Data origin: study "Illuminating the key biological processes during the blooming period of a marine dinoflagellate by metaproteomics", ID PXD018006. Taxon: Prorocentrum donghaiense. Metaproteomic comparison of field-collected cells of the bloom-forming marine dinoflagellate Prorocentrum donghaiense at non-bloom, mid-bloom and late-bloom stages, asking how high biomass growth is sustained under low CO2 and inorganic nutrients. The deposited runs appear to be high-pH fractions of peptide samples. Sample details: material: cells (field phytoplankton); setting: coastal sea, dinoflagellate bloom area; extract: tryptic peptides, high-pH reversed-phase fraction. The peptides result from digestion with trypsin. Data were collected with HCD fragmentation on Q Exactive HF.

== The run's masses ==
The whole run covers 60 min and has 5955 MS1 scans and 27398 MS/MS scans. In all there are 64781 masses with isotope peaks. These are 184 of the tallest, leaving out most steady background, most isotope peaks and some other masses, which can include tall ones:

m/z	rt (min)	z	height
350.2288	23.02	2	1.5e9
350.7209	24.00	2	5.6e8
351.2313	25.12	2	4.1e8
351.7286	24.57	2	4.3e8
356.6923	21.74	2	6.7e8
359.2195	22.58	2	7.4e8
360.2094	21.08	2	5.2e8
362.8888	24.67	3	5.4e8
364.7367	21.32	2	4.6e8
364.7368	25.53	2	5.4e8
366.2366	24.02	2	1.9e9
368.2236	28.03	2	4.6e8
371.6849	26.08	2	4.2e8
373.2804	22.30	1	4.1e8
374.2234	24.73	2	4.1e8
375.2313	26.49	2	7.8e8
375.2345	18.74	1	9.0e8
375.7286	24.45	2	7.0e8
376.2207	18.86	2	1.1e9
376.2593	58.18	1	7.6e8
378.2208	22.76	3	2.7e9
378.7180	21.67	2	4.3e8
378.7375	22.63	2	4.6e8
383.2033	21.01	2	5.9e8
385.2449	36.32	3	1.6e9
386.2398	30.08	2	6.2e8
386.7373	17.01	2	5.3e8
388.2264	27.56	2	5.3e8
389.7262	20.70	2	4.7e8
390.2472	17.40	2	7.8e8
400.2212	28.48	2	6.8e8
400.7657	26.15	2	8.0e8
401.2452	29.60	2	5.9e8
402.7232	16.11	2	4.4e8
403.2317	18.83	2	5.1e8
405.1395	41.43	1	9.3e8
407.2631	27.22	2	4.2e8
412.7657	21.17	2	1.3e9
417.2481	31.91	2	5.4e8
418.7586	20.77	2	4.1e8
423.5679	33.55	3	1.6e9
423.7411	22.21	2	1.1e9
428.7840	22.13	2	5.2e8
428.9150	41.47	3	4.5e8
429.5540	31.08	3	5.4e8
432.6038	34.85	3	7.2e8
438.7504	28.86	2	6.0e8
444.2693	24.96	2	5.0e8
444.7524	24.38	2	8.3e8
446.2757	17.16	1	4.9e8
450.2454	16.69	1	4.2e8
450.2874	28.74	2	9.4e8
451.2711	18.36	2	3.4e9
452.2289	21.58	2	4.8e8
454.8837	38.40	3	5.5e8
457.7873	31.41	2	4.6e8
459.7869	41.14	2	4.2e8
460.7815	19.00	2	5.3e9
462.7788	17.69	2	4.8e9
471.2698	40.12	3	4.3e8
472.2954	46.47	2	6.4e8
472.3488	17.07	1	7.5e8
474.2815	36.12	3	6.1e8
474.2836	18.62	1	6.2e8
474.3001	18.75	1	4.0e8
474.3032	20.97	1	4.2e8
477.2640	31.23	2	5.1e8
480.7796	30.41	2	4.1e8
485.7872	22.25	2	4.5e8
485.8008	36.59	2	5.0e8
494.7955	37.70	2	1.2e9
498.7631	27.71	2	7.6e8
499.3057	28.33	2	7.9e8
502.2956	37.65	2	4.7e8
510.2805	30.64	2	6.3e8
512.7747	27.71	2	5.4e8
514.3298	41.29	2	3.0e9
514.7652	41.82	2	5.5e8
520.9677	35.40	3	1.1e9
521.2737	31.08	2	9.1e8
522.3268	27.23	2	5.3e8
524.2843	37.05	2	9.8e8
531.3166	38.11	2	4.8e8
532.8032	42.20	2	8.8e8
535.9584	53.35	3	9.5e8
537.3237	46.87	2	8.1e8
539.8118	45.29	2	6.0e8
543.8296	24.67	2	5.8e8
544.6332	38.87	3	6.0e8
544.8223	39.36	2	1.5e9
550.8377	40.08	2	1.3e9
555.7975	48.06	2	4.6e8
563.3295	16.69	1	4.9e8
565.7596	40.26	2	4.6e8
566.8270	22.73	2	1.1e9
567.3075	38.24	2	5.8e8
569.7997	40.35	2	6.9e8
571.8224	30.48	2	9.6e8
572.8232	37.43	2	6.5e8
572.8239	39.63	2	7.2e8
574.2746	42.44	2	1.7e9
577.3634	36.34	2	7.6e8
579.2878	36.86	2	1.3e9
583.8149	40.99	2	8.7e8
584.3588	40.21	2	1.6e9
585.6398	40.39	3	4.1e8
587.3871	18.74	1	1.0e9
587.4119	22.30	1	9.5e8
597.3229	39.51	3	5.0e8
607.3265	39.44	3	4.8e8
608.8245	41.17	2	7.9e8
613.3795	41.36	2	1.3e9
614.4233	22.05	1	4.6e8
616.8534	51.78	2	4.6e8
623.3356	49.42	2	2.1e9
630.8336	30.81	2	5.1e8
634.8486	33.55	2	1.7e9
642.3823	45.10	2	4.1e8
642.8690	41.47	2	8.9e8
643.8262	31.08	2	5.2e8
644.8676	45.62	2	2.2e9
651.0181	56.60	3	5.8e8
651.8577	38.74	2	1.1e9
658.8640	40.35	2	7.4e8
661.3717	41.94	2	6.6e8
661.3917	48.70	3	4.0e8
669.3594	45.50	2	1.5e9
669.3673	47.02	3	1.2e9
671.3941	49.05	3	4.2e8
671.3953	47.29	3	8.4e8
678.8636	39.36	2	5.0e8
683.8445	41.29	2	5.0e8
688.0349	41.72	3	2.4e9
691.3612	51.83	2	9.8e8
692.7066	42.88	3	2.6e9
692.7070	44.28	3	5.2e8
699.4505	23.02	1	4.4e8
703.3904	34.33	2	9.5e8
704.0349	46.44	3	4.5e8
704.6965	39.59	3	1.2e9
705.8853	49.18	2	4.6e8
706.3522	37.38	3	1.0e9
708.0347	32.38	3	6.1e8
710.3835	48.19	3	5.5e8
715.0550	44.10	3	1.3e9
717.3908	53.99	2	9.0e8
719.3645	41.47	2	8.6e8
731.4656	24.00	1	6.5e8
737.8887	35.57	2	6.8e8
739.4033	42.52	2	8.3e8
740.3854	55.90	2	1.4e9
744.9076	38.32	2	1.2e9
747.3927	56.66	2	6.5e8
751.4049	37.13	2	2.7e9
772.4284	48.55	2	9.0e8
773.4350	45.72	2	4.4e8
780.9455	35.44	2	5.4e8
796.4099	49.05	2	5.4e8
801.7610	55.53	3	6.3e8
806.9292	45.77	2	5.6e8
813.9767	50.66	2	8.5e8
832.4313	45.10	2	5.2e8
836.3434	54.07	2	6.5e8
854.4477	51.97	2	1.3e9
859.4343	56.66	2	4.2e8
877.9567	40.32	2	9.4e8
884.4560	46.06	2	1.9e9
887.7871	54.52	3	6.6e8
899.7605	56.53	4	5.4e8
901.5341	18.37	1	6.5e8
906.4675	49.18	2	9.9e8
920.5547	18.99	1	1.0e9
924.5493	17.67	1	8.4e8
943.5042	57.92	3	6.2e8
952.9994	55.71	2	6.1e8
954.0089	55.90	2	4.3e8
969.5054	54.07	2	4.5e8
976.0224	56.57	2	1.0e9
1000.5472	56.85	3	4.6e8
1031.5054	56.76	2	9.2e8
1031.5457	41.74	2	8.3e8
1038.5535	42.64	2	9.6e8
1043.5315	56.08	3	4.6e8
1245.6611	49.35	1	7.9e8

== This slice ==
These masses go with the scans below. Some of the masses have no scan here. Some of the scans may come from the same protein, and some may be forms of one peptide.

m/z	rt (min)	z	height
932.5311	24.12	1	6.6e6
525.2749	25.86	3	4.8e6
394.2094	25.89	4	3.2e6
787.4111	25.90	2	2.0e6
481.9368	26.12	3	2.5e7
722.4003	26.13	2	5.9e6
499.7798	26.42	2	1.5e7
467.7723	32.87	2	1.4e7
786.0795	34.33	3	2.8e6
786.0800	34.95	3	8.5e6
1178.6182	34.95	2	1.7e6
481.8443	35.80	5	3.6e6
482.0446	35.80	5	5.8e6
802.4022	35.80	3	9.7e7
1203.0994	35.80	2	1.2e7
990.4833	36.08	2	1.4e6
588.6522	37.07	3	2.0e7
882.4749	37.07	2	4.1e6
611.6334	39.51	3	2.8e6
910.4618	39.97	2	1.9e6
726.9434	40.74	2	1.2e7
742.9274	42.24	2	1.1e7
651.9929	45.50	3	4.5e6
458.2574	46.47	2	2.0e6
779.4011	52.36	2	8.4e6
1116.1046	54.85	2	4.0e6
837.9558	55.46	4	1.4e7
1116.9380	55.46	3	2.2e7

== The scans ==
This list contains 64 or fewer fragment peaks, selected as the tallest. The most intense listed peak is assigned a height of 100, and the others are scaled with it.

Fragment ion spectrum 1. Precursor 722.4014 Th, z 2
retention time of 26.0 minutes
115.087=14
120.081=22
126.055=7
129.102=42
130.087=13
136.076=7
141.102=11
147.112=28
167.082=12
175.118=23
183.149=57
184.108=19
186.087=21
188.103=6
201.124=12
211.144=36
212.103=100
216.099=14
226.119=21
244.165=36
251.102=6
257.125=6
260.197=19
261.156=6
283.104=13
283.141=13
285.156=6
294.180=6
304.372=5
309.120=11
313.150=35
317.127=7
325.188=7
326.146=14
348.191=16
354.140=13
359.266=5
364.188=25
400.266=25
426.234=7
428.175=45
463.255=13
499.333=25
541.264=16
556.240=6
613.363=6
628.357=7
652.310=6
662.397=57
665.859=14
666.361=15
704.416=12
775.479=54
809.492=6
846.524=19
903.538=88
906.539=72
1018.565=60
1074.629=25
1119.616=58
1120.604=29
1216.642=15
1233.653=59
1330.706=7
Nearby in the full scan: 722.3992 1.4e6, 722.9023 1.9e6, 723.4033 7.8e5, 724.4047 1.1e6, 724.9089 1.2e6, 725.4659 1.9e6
Assignment: LPNTDGALYVRPK, probability 99%
Source protein: Uncharacterized protein (PCOR1329_LOCUS48019, A0ABN9UFK2, Prorocentrum cordatum)
Fragment ions:
129.102	y1-H2O
130.087	y1-NH3
136.076	imm Y
147.112	y1
183.149	a2
184.108	int PN-CO
188.103	int NT-CO
211.144	b2
212.103	int PN
216.099	int NT
244.165	y2
313.150	int PNT
325.188	b3
348.191	int ALY
400.266	y3
426.234	b4
428.175	int PNTD
499.333	y4
541.264	b5
662.397	y5
665.859	y12²⁺
666.361	y12²⁺ M+1
775.479	y6
846.524	y7
903.538	y8
1018.565	y9
1119.616	y10
1216.642	y11-NH3
1233.653	y11
1330.706	y12

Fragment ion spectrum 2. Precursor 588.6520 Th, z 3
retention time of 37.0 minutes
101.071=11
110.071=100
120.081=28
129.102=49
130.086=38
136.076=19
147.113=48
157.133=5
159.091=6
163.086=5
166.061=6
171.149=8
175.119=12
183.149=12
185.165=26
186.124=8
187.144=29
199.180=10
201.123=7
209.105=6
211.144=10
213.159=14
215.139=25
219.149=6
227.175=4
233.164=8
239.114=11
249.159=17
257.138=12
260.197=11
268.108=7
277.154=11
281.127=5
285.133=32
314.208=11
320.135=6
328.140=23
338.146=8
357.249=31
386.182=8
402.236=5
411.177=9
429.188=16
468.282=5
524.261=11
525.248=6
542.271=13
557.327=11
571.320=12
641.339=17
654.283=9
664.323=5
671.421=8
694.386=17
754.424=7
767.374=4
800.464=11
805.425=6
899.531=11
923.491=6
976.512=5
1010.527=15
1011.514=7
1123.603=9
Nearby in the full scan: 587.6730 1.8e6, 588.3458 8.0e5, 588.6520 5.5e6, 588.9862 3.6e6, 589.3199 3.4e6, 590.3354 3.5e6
Assignment: (+43.01)-FHTIVISTQHAEPLK, probability 85%
Source protein: methionine adenosyltransferase (PCOR1329_LOCUS9943, A0ABN9QCR5, Prorocentrum cordatum)
Fragment ions:
101.071	imm Q
110.071	imm H
120.081	imm F
129.102	y1-H2O
130.086	y1-NH3
147.113	y1
163.086	a1
183.149	int PL-CO
185.165	int IV-CO
187.144	int TI-CO
201.123	int IS
209.105	int HA
211.144	int PL
213.159	int IV
215.139	int TI
239.114	int HT
260.197	y2
314.208	int TIV
320.135	int HAE-H2O
328.140	b2
338.146	int HAE
357.249	y3
411.177	b3-H2O
429.188	b3
468.282	y4-H2O
524.261	b4-H2O
542.271	b4
557.327	y5
641.339	b5
694.386	y6
754.424	b6
805.425	y7-NH3
923.491	y8
1010.527	y9
1123.603	y10

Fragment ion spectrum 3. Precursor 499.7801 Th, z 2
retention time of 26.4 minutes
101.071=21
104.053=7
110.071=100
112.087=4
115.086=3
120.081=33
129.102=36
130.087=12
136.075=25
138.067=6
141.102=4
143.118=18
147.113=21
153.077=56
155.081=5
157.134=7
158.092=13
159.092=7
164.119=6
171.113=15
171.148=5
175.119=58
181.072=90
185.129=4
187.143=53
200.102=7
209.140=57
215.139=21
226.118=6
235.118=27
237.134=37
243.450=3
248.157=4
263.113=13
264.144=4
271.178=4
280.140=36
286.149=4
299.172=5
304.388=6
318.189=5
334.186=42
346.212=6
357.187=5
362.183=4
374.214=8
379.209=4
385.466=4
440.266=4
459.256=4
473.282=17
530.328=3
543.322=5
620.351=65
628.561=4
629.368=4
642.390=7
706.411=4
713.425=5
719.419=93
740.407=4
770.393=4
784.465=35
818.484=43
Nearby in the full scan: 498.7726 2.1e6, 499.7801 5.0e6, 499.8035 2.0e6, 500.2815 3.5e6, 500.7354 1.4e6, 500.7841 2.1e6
Assignment: (+43.01)-HVVFVAQR, probability 85%
Source protein: 40S ribosomal protein S7 (PCOR1329_LOCUS71120, A0ABN9WW29, Prorocentrum cordatum)
Fragment ions:
101.071	imm Q
110.071	imm H
112.087	imm R-NH3
120.081	imm F
143.118	int VA-CO
153.077	a1
158.092	y1-NH3
171.113	int VA
175.119	y1
181.072	b1
200.102	int AQ
280.140	b2
286.149	y2-NH3
299.172	int VAQ
346.212	int VVF
357.187	y3-NH3
374.214	y3
379.209	b3
473.282	y4
620.351	y5
719.419	y6
818.484	y7

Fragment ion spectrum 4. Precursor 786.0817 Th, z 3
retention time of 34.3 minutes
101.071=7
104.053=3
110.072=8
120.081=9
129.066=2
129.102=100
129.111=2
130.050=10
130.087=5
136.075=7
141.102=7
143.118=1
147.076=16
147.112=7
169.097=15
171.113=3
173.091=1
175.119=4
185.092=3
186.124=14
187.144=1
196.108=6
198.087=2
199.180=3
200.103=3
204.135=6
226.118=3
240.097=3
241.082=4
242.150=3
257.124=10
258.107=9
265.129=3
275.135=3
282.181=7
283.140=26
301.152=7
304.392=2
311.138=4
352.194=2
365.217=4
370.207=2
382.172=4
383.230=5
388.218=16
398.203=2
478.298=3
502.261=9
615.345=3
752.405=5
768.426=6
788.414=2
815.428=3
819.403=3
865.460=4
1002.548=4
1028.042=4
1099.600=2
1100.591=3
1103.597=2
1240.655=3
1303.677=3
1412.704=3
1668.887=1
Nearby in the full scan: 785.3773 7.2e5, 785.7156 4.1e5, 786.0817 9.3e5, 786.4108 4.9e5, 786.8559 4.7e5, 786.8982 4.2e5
Assignment: N(+0.98)GKPALTLFGDHTHLHINPSGK selected as M+1, probability 90%
Source protein: methionine adenosyltransferase (PCOR1329_LOCUS9943, A0ABN9QCR5, Prorocentrum cordatum)
Fragment ions:
110.072	imm H
120.081	imm F
129.102	y1-H2O
130.087	y1-NH3
147.112	y1
186.124	y2-H2O
204.135	y2
226.118	b5-H2O²⁺
282.181	int PAL
283.140	b3-H2O
301.152	b3
370.207	y4-H2O
383.230	int PALT
388.218	y4
398.203	b4
502.261	y5
615.345	y6
752.405	y7
1002.548	y9
1028.042	y19²⁺
1103.597	y10
1240.655	y11
1412.704	y13

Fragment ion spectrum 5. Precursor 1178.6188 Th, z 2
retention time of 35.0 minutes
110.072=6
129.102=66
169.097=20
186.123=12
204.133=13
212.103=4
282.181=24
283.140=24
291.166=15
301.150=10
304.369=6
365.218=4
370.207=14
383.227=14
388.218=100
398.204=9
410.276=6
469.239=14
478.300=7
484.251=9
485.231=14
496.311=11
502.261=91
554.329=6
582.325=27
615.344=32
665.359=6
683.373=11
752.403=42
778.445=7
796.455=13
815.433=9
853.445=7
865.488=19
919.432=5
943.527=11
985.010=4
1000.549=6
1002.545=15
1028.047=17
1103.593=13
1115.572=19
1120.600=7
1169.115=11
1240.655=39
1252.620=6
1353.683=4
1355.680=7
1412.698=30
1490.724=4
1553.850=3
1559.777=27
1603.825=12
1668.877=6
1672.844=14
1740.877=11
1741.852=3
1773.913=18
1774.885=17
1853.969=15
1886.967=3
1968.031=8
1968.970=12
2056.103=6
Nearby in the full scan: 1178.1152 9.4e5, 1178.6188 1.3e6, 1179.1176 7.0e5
Assignment: N(+0.98)GKPALTLFGDHTHLHINPSGK selected as M+1, probability 90%
Source protein: methionine adenosyltransferase (PCOR1329_LOCUS9943, A0ABN9QCR5, Prorocentrum cordatum)
Fragment ions:
110.072	imm H
129.102	y1-H2O
169.097	int PA
186.123	y2-H2O
204.133	y2
212.103	int NP
282.181	int PAL
283.140	b3-H2O
291.166	y3
301.150	b3
370.207	y4-H2O
383.227	int PALT
388.218	y4
398.204	b4
410.276	int KPAL
469.239	b5
484.251	y5-H2O
485.231	y5-NH3
496.311	int PALTL
502.261	y5
554.329	a6
582.325	b6
615.344	y6
665.359	b7-H2O
683.373	b7
752.403	y7
778.445	b8-H2O
796.455	b8
865.488	y8
943.527	b9
1000.549	b10
1002.545	y9
1028.047	y19²⁺
1103.593	y10
1115.572	b11
1120.600	y21²⁺
1169.115	precursor-H2O²⁺
1240.655	y11
1252.620	b12
1353.683	b13
1355.680	y12
1412.698	y13
1490.724	b14
1559.777	y14
1603.825	b15
1672.844	y15
1740.877	b16
1773.913	y16
1853.969	b17
1886.967	y17
1968.031	b18

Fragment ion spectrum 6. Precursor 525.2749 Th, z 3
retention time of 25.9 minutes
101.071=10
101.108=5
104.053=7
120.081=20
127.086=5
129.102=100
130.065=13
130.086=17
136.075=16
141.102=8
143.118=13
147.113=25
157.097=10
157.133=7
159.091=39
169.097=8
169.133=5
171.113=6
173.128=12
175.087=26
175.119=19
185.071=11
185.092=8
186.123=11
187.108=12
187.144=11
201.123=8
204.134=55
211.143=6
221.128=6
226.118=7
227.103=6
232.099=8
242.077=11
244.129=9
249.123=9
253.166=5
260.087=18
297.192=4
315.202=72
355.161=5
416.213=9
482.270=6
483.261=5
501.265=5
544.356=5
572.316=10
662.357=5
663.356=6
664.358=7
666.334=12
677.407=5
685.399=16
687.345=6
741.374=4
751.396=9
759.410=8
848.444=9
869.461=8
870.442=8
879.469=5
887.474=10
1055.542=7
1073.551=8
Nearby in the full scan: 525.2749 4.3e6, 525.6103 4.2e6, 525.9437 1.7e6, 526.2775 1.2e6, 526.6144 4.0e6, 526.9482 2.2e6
Assignment: KDGSLWW(+15.99)LRPDGK, probability 90%
Source protein: methionine adenosyltransferase (PCOR1329_LOCUS9943, A0ABN9QCR5, Prorocentrum cordatum)
Fragment ions:
101.108	a1
129.102	y1-H2O
130.086	y1-NH3
147.113	y1
159.091	imm W
186.123	y2-H2O
187.108	y2-NH3
204.134	y2
226.118	b2-H2O
227.103	b2-NH3
242.077	int DGS-H2O
244.129	b2
260.087	int DGS
416.213	y4
482.270	int LRPD
483.261	b5-H2O
501.265	b5
572.316	y5
685.399	y6
687.345	b6
869.461	y7-H2O
870.442	y7-NH3
887.474	y7
1055.542	y8-H2O
1073.551	y8

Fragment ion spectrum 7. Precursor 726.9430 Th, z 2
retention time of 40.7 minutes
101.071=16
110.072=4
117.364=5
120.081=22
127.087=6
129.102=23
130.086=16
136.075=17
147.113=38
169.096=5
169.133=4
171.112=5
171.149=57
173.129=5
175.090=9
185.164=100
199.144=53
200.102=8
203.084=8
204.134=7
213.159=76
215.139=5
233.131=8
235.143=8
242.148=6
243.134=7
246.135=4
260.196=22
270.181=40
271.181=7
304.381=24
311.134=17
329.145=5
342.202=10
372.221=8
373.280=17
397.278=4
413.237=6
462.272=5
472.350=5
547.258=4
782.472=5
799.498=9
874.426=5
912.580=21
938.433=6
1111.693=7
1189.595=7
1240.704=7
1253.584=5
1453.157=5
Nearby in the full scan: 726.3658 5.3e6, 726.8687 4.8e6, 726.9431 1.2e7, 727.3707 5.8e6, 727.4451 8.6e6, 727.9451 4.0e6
Assignment: VLEAQLQQAVLLK, probability 99%
Source protein: a variant or close relative of DNA sliding clamp PCNA (A7YXC9, Prorocentrum micans)
Fragment ions:
101.071	imm Q
129.102	y1-H2O
130.086	y1-NH3
147.113	y1
171.112	int AV
185.164	a2
200.102	int AQ
213.159	b2
215.139	int LE-CO
242.148	int QL
243.134	int LE
260.196	y2
311.134	int EAQ-H2O
329.145	int EAQ
342.202	b3
373.280	y3
397.278	int AVLL
413.237	b4
472.350	y4
782.472	y7-NH3
799.498	y7
912.580	y8
1111.693	y10
1240.704	y11

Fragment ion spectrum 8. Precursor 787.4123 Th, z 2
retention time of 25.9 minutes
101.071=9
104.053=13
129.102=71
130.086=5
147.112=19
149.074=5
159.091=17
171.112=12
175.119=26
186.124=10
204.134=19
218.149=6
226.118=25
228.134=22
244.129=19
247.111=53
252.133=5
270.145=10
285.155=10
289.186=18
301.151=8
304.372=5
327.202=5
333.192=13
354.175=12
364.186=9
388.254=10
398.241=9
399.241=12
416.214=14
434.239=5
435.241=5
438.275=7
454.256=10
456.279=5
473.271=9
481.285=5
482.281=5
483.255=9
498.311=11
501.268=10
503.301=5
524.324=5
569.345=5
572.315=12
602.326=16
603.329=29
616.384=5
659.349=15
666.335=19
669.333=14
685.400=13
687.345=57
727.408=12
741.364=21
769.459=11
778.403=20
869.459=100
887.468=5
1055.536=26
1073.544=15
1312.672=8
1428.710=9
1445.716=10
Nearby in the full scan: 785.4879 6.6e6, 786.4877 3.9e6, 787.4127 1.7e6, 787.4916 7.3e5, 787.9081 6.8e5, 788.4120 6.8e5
Same neutral mass as scan 6, in a different charge state and at about the same time. Shared peaks include that scan's b6, y1, y2, y4, y5, y6, y7 and y8.
Assignment: KDGSLWW(+15.99)LRPDGK, probability 90%
Source protein: methionine adenosyltransferase (PCOR1329_LOCUS9943, A0ABN9QCR5, Prorocentrum cordatum)
Fragment ions:
129.102	y1-H2O
130.086	y1-NH3
147.112	y1
159.091	imm W
186.124	y2-H2O
204.134	y2
226.118	b2-H2O
244.129	b2
301.151	b3
416.214	y4
473.271	a5
483.255	b5-H2O
501.268	b5
572.315	y5
659.349	a6
669.333	b6-H2O
685.400	y6
687.345	b6
778.403	precursor-H2O²⁺
869.459	y7-H2O
887.468	y7
1055.536	y8-H2O
1073.544	y8
1312.672	y11-H2O
1445.716	y12

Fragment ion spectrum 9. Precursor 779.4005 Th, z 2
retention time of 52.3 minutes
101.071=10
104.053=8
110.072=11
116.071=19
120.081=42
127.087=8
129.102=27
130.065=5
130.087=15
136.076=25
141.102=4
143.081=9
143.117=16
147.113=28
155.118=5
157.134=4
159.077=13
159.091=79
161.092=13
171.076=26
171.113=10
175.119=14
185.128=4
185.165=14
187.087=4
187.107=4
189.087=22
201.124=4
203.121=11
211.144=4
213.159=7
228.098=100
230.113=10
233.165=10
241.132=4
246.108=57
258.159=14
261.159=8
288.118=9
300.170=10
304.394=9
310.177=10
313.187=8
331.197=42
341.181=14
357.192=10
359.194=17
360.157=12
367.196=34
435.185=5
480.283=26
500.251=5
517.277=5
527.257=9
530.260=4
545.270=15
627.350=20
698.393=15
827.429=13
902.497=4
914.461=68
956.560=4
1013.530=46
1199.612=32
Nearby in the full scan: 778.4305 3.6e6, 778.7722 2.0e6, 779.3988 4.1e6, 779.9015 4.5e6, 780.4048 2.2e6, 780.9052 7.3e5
Assignment: STGLWVSEAFLGYK, probability 99%
Source protein: HTH OST-type domain-containing protein (PCOR1329_LOCUS72753, A0ABN9X296, Prorocentrum cordatum)
Fragment ions:
120.081	imm F
129.102	y1-H2O
130.087	y1-NH3
136.076	imm Y
143.117	int GL-CO
147.113	y1
159.077	int TG
159.091	imm W
161.092	a2
171.076	b2-H2O
171.113	int GL
187.107	int VS
189.087	b2
228.098	b3-H2O
233.165	int FL-CO
246.108	b3
261.159	int FL
288.118	int SEA
300.170	int LW
310.177	y2
331.197	a4
341.181	b4-H2O
357.192	int GLW
359.194	b4
367.196	y3
435.185	int SEAF
480.283	y4
517.277	a5
527.257	b5-H2O
545.270	b5
627.350	y5
698.393	y6
827.429	y7
914.461	y8
1013.530	y9
1199.612	y10

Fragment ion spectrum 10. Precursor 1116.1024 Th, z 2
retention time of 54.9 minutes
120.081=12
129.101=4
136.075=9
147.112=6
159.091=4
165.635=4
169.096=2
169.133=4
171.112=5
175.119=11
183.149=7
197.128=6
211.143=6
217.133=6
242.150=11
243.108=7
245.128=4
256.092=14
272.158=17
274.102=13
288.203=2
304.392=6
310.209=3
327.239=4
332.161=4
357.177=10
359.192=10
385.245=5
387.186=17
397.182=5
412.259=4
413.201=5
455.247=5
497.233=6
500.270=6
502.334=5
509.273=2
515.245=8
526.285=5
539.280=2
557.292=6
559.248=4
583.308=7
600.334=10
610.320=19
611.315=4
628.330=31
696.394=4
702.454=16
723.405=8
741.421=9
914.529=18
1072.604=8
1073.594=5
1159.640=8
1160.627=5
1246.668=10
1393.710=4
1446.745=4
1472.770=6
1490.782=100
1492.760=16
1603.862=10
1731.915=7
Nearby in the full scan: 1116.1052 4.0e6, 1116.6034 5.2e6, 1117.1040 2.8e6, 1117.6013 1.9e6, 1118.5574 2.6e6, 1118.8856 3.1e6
Assignment: not identified

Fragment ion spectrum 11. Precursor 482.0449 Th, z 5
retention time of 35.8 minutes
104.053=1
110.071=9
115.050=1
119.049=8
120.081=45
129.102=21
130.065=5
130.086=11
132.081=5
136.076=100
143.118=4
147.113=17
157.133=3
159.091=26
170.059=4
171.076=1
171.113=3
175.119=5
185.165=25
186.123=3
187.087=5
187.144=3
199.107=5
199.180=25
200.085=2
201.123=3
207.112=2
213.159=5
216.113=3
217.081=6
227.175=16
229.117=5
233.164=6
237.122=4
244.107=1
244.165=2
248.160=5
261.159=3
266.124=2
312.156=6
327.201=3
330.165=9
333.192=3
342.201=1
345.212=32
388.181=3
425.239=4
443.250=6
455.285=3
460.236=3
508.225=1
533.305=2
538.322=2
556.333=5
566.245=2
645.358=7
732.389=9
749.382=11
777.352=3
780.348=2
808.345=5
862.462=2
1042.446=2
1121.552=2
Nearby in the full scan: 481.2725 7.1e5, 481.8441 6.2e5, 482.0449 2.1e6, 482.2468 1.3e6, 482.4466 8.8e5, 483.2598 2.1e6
Assignment: IIIDTYGGWGAHGGGAFSGKDPTK selected as M+1, probability 90%
Source protein: methionine adenosyltransferase (PCOR1329_LOCUS9943, A0ABN9QCR5, Prorocentrum cordatum)
Fragment ions:
110.071	imm H
115.050	int GG
120.081	imm F
129.102	y1-H2O
130.086	y1-NH3
136.076	imm Y
147.113	y1
159.091	imm W
171.113	int PT-CO
186.123	int GK
199.107	int PT
199.180	a2
201.123	int ID-CO
216.113	int GW-CO
217.081	int DT
227.175	b2
229.117	int ID
244.107	int GW
248.160	y2
266.124	int GAH
312.156	int IDT-H2O
327.201	y3-H2O
330.165	int IDT
342.201	int IID
345.212	y3
388.181	int SGKD
443.250	int IIDT
455.285	b4
460.236	y4
538.322	b5-H2O
556.333	b5
645.358	y6
732.389	y7
1121.552	y12

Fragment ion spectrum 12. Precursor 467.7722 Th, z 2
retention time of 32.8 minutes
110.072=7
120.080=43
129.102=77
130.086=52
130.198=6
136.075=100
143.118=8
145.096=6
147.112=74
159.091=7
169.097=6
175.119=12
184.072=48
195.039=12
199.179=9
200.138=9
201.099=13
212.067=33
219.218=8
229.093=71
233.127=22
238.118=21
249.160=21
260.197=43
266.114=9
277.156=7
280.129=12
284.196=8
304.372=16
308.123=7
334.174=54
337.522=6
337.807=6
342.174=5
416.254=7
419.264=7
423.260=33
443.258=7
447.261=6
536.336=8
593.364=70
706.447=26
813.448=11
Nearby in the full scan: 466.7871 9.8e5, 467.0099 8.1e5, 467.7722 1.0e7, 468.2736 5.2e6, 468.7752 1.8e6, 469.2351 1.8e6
Assignment: not identified

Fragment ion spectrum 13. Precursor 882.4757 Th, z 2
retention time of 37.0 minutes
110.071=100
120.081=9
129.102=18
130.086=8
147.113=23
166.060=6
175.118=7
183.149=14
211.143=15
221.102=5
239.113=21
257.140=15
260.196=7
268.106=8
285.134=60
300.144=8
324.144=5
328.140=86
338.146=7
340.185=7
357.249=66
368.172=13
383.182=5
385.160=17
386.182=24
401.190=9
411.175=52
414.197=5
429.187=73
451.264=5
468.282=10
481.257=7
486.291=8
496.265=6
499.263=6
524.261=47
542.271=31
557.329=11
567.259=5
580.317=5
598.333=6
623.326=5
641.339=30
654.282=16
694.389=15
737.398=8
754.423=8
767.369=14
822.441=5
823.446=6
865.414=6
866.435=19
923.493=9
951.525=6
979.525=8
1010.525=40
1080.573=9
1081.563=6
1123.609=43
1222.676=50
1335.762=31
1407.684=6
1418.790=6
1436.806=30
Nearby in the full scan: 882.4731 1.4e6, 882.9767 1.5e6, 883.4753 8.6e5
The same neutral mass as scan 2, at another charge and at about the same time. Shared peaks include that scan's y1, y2, y3, y5, y6, y8, y9 and y10.
Assignment: (+43.01)-FHTIVISTQHAEPLK, probability 85%
Source protein: methionine adenosyltransferase (PCOR1329_LOCUS9943, A0ABN9QCR5, Prorocentrum cordatum)
Fragment ions:
110.071	imm H
120.081	imm F
129.102	y1-H2O
130.086	y1-NH3
147.113	y1
183.149	int PL-CO
211.143	int PL
221.102	int HT-H2O
239.113	int HT
260.196	y2
300.144	a2
328.140	b2
338.146	int HAE
340.185	int EPL
357.249	y3
401.190	a3
411.175	b3-H2O
429.187	b3
451.264	int HTIV
468.282	y4-H2O
486.291	y4
524.261	b4-H2O
542.271	b4
557.329	y5
623.326	b5-H2O
641.339	b5
694.389	y6
754.423	b6
822.441	y7
823.446	b7-H2O
923.493	y8
1010.525	y9
1123.609	y10
1222.676	y11
1335.762	y12
1418.790	y13-H2O
1436.806	y13

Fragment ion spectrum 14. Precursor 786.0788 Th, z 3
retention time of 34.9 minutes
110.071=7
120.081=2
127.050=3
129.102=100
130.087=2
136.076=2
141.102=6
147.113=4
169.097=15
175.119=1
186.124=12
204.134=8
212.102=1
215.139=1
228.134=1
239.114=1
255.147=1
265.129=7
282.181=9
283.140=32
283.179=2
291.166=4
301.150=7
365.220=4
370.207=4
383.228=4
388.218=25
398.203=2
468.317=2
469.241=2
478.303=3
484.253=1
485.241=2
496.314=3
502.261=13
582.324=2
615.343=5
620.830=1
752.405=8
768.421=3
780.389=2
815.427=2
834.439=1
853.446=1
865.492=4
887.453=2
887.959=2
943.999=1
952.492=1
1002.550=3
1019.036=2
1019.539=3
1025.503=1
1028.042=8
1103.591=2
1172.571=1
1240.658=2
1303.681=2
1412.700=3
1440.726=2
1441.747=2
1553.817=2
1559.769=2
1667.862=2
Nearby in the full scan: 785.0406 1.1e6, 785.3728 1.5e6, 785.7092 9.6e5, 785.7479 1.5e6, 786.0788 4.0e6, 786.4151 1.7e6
Assignment: N(+0.98)GKPALTLFGDHTHLHINPSGK selected as M+1, probability 90%
Source protein: methionine adenosyltransferase (PCOR1329_LOCUS9943, A0ABN9QCR5, Prorocentrum cordatum)
Fragment ions:
110.071	imm H
120.081	imm F
129.102	y1-H2O
130.087	y1-NH3
141.102	int PA-CO
147.113	y1
169.097	int PA
186.124	y2-H2O
204.134	y2
212.102	int NP
215.139	int LT
228.134	int IN
239.114	int HT
282.181	int PAL
283.140	b3-H2O
283.179	int GKP
291.166	y3
301.150	b3
370.207	y4-H2O
383.228	int PALT
388.218	y4
398.203	b4
469.241	b5
484.253	y5-H2O
496.314	int PALTL
502.261	y5
582.324	b6
615.343	y6
620.830	y11²⁺
752.405	y7
780.389	y14²⁺
865.492	y8
887.453	y16²⁺
887.959	y16²⁺ M+1
943.999	y17²⁺
1002.550	y9
1019.036	y19-H2O²⁺
1019.539	y19-H2O²⁺ M+1
1028.042	y19²⁺
1103.591	y10
1240.658	y11
1412.700	y13
1559.769	y14

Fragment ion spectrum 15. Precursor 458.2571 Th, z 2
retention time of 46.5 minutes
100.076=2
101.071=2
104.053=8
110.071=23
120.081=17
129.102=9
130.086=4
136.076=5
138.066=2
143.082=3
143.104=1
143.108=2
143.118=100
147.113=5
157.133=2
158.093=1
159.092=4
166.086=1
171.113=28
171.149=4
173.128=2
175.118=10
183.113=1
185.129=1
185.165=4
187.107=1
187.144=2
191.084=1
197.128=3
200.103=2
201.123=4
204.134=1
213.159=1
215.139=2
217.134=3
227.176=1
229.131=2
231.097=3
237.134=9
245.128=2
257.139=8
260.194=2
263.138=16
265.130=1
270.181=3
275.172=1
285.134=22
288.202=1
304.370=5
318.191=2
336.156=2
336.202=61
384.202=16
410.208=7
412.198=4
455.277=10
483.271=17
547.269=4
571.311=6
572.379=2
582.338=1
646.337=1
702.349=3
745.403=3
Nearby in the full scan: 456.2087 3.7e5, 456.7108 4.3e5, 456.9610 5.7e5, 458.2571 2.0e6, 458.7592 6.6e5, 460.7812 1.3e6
Assignment: AVVVHFPF, probability 99%
Source protein: 40S ribosomal protein S7 (PCOR1329_LOCUS71120, A0ABN9WW29, Prorocentrum cordatum)
Fragment ions:
110.071	imm H
120.081	imm F
143.118	a2
166.086	y1
171.113	b2
237.134	int VH
245.128	y2-H2O
257.139	int HF-CO
263.138	y2
270.181	b3
285.134	int HF
318.191	b6-H2O²⁺
336.202	int VVH
384.202	int VHF
410.208	y3
483.271	int VVHF
547.269	y4
646.337	y5
745.403	y6

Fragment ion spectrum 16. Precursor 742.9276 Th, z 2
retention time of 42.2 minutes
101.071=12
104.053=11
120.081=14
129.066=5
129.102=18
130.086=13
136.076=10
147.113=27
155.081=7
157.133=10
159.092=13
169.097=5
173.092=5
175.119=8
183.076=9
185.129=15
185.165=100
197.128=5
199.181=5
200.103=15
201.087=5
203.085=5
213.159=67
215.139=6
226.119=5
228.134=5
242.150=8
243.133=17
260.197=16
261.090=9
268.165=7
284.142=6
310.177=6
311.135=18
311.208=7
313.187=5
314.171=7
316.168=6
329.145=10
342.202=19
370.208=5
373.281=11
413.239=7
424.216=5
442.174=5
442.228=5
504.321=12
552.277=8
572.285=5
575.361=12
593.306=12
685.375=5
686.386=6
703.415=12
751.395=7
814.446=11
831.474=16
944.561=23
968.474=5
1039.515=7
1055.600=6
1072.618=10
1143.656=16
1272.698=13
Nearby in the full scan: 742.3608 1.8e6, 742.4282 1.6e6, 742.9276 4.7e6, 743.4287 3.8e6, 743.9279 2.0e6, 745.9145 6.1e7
Assignment: VLEAQLQQAMLLK, probability 99%
Source protein: DNA sliding clamp PCNA (A7YXC9, Prorocentrum micans)
Fragment ions:
101.071	imm Q
104.053	imm M
129.102	y1-H2O
130.086	y1-NH3
147.113	y1
173.092	int EA-CO
183.076	int EA-H2O
185.165	a2
200.103	int AQ
201.087	int EA
203.085	int AM
213.159	b2
215.139	int LE-CO
242.150	int QL
243.133	int LE
260.197	y2
311.135	int EAQ-H2O
313.187	int AQL
314.171	int LEA
316.168	int AML
329.145	int EAQ
342.202	b3
370.208	int QLQ
373.281	y3
413.239	b4
442.228	int LEAQ
504.321	y4
575.361	y5
686.386	y6-NH3
703.415	y6
814.446	y7-NH3
831.474	y7
944.561	y8
1055.600	y9-NH3
1072.618	y9
1143.656	y10
1272.698	y11

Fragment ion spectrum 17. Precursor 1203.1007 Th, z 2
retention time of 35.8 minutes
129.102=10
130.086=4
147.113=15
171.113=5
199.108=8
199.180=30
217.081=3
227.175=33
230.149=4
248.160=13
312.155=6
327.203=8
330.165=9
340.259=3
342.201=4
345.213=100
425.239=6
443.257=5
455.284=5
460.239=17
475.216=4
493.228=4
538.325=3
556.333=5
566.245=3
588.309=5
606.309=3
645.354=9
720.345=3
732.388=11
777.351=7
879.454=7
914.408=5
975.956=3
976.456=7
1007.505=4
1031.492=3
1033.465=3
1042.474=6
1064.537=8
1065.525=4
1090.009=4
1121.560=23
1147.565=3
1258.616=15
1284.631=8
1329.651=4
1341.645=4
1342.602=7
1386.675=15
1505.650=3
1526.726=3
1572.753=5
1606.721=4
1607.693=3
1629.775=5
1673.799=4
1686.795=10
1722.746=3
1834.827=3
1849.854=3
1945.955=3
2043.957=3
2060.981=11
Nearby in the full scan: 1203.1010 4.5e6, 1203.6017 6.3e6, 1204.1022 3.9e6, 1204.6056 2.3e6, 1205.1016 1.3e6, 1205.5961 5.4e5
Assignment: IIIDTYGGWGAHGGGAFSGKDPTK, probability 99%
Source protein: methionine adenosyltransferase (PCOR1329_LOCUS9943, A0ABN9QCR5, Prorocentrum cordatum)
Fragment ions:
129.102	y1-H2O
130.086	y1-NH3
147.113	y1
171.113	int PT-CO
199.108	int PT
199.180	a2
217.081	int DT
227.175	b2
230.149	y2-H2O
248.160	y2
312.155	int IDT-H2O
327.203	y3-H2O
330.165	int IDT
340.259	b3
342.201	int IID
345.213	y3
455.284	b4
460.239	y4
493.228	int IDTY
538.325	b5-H2O
556.333	b5
645.354	y6
732.388	y7
879.454	y8
975.956	y20²⁺
976.456	y20²⁺ M+1
1007.505	y10
1033.465	y21²⁺
1064.537	y11
1090.009	y22²⁺
1121.560	y12
1147.565	b11
1258.616	y13
1284.631	b12
1329.651	y14
1341.645	b13
1386.675	y15
1526.726	b16
1572.753	y16
1629.775	y17
1673.799	b17
1686.795	y18
1849.854	y19
1945.955	b20
2043.957	b21-NH3
2060.981	b21

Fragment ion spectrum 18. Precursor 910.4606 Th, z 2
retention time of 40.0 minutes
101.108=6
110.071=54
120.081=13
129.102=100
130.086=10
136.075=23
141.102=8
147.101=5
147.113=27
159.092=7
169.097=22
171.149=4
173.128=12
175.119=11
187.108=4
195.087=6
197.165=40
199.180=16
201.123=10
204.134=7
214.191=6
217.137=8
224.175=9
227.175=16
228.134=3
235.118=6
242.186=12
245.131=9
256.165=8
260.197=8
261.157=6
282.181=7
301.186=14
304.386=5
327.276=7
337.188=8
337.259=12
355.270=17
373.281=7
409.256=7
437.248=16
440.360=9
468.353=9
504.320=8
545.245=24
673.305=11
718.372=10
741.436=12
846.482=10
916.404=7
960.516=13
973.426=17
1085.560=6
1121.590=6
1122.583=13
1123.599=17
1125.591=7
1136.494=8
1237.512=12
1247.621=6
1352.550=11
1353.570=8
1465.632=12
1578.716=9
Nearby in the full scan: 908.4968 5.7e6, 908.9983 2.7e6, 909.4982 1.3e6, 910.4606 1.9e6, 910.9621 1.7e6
Assignment: KIIIDTYGGWGAHGGGAF, probability 90%
Source protein: methionine adenosyltransferase (PCOR1329_LOCUS9943, A0ABN9QCR5, Prorocentrum cordatum)
Fragment ions:
101.108	a1
110.071	imm H
120.081	imm F
136.075	imm Y
159.092	imm W
214.191	a2
224.175	b2-H2O
242.186	b2
327.276	a3
337.259	b3-H2O
355.270	b3
440.360	a4
468.353	b4
545.245	y6
673.305	y8
916.404	y10
973.426	y11
1136.494	y12
1352.550	y14
1465.632	y15
1578.716	y16

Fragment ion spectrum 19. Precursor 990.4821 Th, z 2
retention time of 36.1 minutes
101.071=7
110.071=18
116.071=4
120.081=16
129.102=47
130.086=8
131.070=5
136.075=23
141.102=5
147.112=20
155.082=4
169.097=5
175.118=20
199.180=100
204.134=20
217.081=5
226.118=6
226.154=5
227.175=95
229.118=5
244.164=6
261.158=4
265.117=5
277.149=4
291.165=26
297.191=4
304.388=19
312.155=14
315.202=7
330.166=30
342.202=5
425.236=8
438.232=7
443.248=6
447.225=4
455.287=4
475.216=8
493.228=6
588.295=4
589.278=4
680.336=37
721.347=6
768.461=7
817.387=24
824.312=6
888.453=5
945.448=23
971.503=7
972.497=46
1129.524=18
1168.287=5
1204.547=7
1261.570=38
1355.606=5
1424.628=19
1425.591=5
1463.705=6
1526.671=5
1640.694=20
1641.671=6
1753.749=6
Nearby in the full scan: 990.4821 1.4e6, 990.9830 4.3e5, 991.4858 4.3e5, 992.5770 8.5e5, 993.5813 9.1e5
Relative to scan 17, the neutral mass is about 425.24 Da lighter. Shared peaks include that scan's b2, b4 and y1. Shifted by that mass: that scan's y17 to 1204.547 (y13 here), y18 to 1261.570 (y14 here), y19 to 1424.628 (y15 here).
Assignment: IIIDTYGGW(+15.99)GAHGGGAFSGK, probability 75%
Source protein: methionine adenosyltransferase (PCOR1329_LOCUS9943, A0ABN9QCR5, Prorocentrum cordatum), if the peptide is right
Fragment ions:
110.071	imm H
120.081	imm F
129.102	y1-H2O
130.086	y1-NH3
136.075	imm Y
147.112	y1
199.180	a2
204.134	y2
217.081	int DT
227.175	b2
229.118	int ID
265.117	int TY
291.165	y3
312.155	int IDT-H2O
330.166	int IDT
342.202	int IID
438.232	y4
443.248	int IIDT
455.287	b4
493.228	int IDTY
680.336	y8
817.387	y9
945.448	y11
1129.524	y12-H2O
1204.547	y13
1261.570	y14
1424.628	y15
1640.694	y17

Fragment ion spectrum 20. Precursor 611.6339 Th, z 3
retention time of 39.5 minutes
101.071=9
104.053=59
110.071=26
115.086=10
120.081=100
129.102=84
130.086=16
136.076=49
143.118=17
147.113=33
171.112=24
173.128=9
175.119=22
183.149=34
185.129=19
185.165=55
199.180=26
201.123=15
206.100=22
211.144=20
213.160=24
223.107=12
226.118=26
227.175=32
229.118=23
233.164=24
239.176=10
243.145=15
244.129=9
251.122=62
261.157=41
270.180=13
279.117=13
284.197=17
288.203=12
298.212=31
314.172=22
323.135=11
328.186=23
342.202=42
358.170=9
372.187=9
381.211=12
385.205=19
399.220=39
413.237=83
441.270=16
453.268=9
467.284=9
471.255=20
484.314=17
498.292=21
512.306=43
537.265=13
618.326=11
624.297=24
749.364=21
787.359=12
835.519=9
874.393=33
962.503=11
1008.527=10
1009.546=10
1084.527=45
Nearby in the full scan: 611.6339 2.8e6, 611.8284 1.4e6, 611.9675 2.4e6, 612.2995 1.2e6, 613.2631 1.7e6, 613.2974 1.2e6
Assignment: MFDNKIPLSYSFENK, probability 99%
Source protein: Beta-glucosidase (PCOR1329_LOCUS36981, A0ABN9TAC3, Prorocentrum cordatum)
Fragment ions:
104.053	imm M
120.081	imm F
129.102	y1-H2O
130.086	y1-NH3
136.076	imm Y
147.113	y1
243.145	y2-H2O
244.129	y2-NH3
251.122	a2
261.157	y2
279.117	b2
358.170	int DNK
372.187	y3-H2O
471.255	b8-H2O²⁺
537.265	y4
624.297	y5
749.364	b6
787.359	y6
874.393	y7
1084.527	y9

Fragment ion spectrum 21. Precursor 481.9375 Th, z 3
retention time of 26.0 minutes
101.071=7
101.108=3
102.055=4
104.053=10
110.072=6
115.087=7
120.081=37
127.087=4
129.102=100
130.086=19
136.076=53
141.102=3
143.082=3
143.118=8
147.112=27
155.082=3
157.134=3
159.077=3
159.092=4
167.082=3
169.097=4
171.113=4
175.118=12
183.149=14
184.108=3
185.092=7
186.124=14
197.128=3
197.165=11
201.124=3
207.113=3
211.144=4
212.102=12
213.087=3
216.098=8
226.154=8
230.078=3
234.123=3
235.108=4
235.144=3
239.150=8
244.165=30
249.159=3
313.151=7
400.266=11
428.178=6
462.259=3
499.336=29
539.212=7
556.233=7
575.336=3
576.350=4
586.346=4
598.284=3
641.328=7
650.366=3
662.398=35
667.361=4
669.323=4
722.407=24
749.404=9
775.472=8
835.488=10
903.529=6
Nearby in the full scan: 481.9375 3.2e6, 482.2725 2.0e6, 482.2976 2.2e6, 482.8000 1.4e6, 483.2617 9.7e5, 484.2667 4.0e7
The same neutral mass as scan 1, in a different charge state and at about the same time. Shared peaks include that scan's b2, y1, y2, y3, y4 and y5.
Assignment: LPNTDGALYVRPK, probability 99%
Source protein: Uncharacterized protein (PCOR1329_LOCUS48019, A0ABN9UFK2, Prorocentrum cordatum)
Fragment ions:
101.108	imm K
129.102	y1-H2O
130.086	y1-NH3
136.076	imm Y
147.112	y1
183.149	a2
211.144	b2
226.154	y2-H2O
244.165	y2
313.151	int PNT
400.266	y3
428.178	int PNTD
499.336	y4
556.233	int PNTDGA
598.284	b6
641.328	a7
662.398	y5
669.323	b7

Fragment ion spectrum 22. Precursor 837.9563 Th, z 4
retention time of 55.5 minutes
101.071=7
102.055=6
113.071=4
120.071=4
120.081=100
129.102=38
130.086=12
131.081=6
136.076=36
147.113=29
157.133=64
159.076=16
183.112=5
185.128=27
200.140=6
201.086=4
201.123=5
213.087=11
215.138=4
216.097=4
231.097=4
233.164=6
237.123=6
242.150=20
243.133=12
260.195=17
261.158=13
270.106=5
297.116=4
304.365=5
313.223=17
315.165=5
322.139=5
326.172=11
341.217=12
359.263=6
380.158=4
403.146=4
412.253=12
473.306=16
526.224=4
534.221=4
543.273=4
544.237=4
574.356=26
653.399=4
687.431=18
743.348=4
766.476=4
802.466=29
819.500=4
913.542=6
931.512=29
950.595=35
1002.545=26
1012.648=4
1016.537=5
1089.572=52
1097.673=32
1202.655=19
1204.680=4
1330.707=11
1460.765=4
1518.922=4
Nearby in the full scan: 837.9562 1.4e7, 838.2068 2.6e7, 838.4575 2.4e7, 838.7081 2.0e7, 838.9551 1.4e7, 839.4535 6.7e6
Assignment: AIGVAKPLSLFLETYGTEQGALSAEDITNVLK, probability 99%
Source protein: a variant or close relative of methionine adenosyltransferase (PCOR1329_LOCUS9943, A0ABN9QCR5, Prorocentrum cordatum)
Fragment ions:
101.071	imm Q
102.055	imm E
120.081	imm F
129.102	y1-H2O
130.086	y1-NH3
131.081	int GT-CO
136.076	imm Y
147.113	y1
157.133	a2
159.076	int GT
183.112	int LS-H2O
185.128	b2
200.140	int AK
201.086	int AE
201.123	int LS
213.087	int ET-H2O
215.138	int IT
216.097	int TN
231.097	int ET
233.164	int LF-CO
242.150	b3
243.133	int LE
260.195	y2
261.158	int LF
313.223	a4
315.165	int TNV
322.139	int TYG
341.217	b4
359.263	y3
403.146	int SAED
412.253	b5
473.306	y4
574.356	y5
687.431	y6
802.466	y7
819.500	b9-H2O
931.512	y8
950.595	b10
1002.545	y9
1089.572	y10
1097.673	b11
1202.655	y11
1330.707	y13
1460.765	y27-NH3²⁺

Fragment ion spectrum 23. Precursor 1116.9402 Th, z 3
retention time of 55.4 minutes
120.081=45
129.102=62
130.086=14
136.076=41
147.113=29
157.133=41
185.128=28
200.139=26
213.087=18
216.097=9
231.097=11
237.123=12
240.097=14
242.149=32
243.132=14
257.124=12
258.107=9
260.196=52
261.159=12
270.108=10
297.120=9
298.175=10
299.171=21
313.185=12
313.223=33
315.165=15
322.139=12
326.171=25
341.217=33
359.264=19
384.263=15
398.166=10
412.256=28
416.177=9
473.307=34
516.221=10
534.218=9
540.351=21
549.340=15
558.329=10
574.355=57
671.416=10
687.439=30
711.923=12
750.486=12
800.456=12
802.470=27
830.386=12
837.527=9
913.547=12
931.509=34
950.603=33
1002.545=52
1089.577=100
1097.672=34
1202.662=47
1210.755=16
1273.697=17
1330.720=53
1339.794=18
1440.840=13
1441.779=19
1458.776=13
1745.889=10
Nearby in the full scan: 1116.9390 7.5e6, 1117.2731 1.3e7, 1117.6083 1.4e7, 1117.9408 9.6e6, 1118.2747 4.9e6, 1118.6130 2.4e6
The same neutral mass as scan 22, in a different charge state and at about the same time. The peaks in common include scan 22's y5, y6, y7, y8, y9, y10, y11 and y13.
Assignment: AIGVAKPLSLFLETYGTEQGALSAEDITNVLK, probability 99%
Source protein: a variant or close relative of methionine adenosyltransferase (PCOR1329_LOCUS9943, A0ABN9QCR5, Prorocentrum cordatum)
Fragment ions:
120.081	imm F
129.102	y1-H2O
130.086	y1-NH3
136.076	imm Y
147.113	y1
157.133	a2
185.128	b2
200.139	int AK
213.087	int ET-H2O
216.097	int TN
231.097	int ET
240.097	int EQ-H2O
242.149	b3
243.132	int LE
257.124	int QGA
258.107	int EQ
260.196	y2
261.159	int LF
298.175	int PLS
313.223	a4
315.165	int TNV
322.139	int TYG
341.217	b4
359.264	y3
384.263	a5
412.256	b5
416.177	int GTEQ
473.307	y4
540.351	b6
549.340	b11²⁺
558.329	int PLSLF
574.355	y5
671.416	int PLSLFL
687.439	y6
711.923	b14-H2O²⁺
750.486	b8
802.470	y7
931.509	y8
950.603	b10
1002.545	y9
1089.577	y10
1097.672	b11
1202.662	y11
1210.755	b12
1273.697	y12
1330.720	y13
1339.794	b13
1440.840	b14
1458.776	y14
1745.889	y17

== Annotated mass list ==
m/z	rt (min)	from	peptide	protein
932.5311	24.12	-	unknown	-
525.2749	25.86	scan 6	KDGSLWW(+15.99)LRPDGK	methionine adenosyltransferase (A0ABN9QCR5)
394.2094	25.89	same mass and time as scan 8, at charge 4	KDGSLWW(+15.99)LRPDGK	methionine adenosyltransferase (A0ABN9QCR5)
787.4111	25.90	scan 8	KDGSLWW(+15.99)LRPDGK	methionine adenosyltransferase (A0ABN9QCR5)
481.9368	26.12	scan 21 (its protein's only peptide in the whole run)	LPNTDGALYVRPK	Uncharacterized protein (A0ABN9UFK2) (rests on one peptide)
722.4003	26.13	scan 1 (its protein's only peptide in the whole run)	LPNTDGALYVRPK	Uncharacterized protein (A0ABN9UFK2) (rests on one peptide)
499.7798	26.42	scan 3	(+43.01)-HVVFVAQR	40S ribosomal protein S7 (A0ABN9WW29)
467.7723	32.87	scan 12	unknown	-
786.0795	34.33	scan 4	N(+0.98)GKPALTLFGDHTHLHINPSGK selected as M+1	methionine adenosyltransferase (A0ABN9QCR5)
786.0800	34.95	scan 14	N(+0.98)GKPALTLFGDHTHLHINPSGK selected as M+1	methionine adenosyltransferase (A0ABN9QCR5)
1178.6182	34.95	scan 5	N(+0.98)GKPALTLFGDHTHLHINPSGK selected as M+1	methionine adenosyltransferase (A0ABN9QCR5)
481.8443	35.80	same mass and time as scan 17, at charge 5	IIIDTYGGWGAHGGGAFSGKDPTK	methionine adenosyltransferase (A0ABN9QCR5)
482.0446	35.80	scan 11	IIIDTYGGWGAHGGGAFSGKDPTK selected as M+1	methionine adenosyltransferase (A0ABN9QCR5)
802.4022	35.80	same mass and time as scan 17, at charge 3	IIIDTYGGWGAHGGGAFSGKDPTK	methionine adenosyltransferase (A0ABN9QCR5)
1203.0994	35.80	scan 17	IIIDTYGGWGAHGGGAFSGKDPTK	methionine adenosyltransferase (A0ABN9QCR5)
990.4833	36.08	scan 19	IIIDTYGGW(+15.99)GAHGGGAFSGK (uncertain)	methionine adenosyltransferase (A0ABN9QCR5), if the peptide is right
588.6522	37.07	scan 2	(+43.01)-FHTIVISTQHAEPLK	methionine adenosyltransferase (A0ABN9QCR5)
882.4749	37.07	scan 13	(+43.01)-FHTIVISTQHAEPLK	methionine adenosyltransferase (A0ABN9QCR5)
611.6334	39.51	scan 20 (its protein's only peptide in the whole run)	MFDNKIPLSYSFENK	Beta-glucosidase (A0ABN9TAC3) (rests on one peptide)
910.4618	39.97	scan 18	KIIIDTYGGWGAHGGGAF	methionine adenosyltransferase (A0ABN9QCR5)
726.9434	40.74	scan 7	VLEAQLQQAVLLK	a variant or close relative of DNA sliding clamp PCNA (A7YXC9)
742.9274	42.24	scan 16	VLEAQLQQAMLLK	DNA sliding clamp PCNA (A7YXC9)
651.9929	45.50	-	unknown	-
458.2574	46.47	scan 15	AVVVHFPF	40S ribosomal protein S7 (A0ABN9WW29)
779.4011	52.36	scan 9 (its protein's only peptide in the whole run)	STGLWVSEAFLGYK	HTH OST-type domain-containing protein (A0ABN9X296) (rests on one peptide)
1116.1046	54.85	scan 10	unknown	-
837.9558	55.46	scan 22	AIGVAKPLSLFLETYGTEQGALSAEDITNVLK	a variant or close relative of methionine adenosyltransferase (A0ABN9QCR5)
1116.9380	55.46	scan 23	AIGVAKPLSLFLETYGTEQGALSAEDITNVLK	a variant or close relative of methionine adenosyltransferase (A0ABN9QCR5)

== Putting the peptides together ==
- Scans 2, 4, 5, 6, 8, 11, 13, 14, 17, 18, 22 and 23: 6 peptides of methionine adenosyltransferase (PCOR1329_LOCUS9943, A0ABN9QCR5, Prorocentrum cordatum) or of its close relatives. Scan 19 may belong here too.
- Scans 3 and 15: 2 peptides of 40S ribosomal protein S7 (PCOR1329_LOCUS71120, A0ABN9WW29, Prorocentrum cordatum). These scans cover residues 60-67 and 92-99 of its 192 residues.
- Scans 7 and 16: 2 peptides of DNA sliding clamp PCNA (A7YXC9, Prorocentrum micans) or of its close relatives.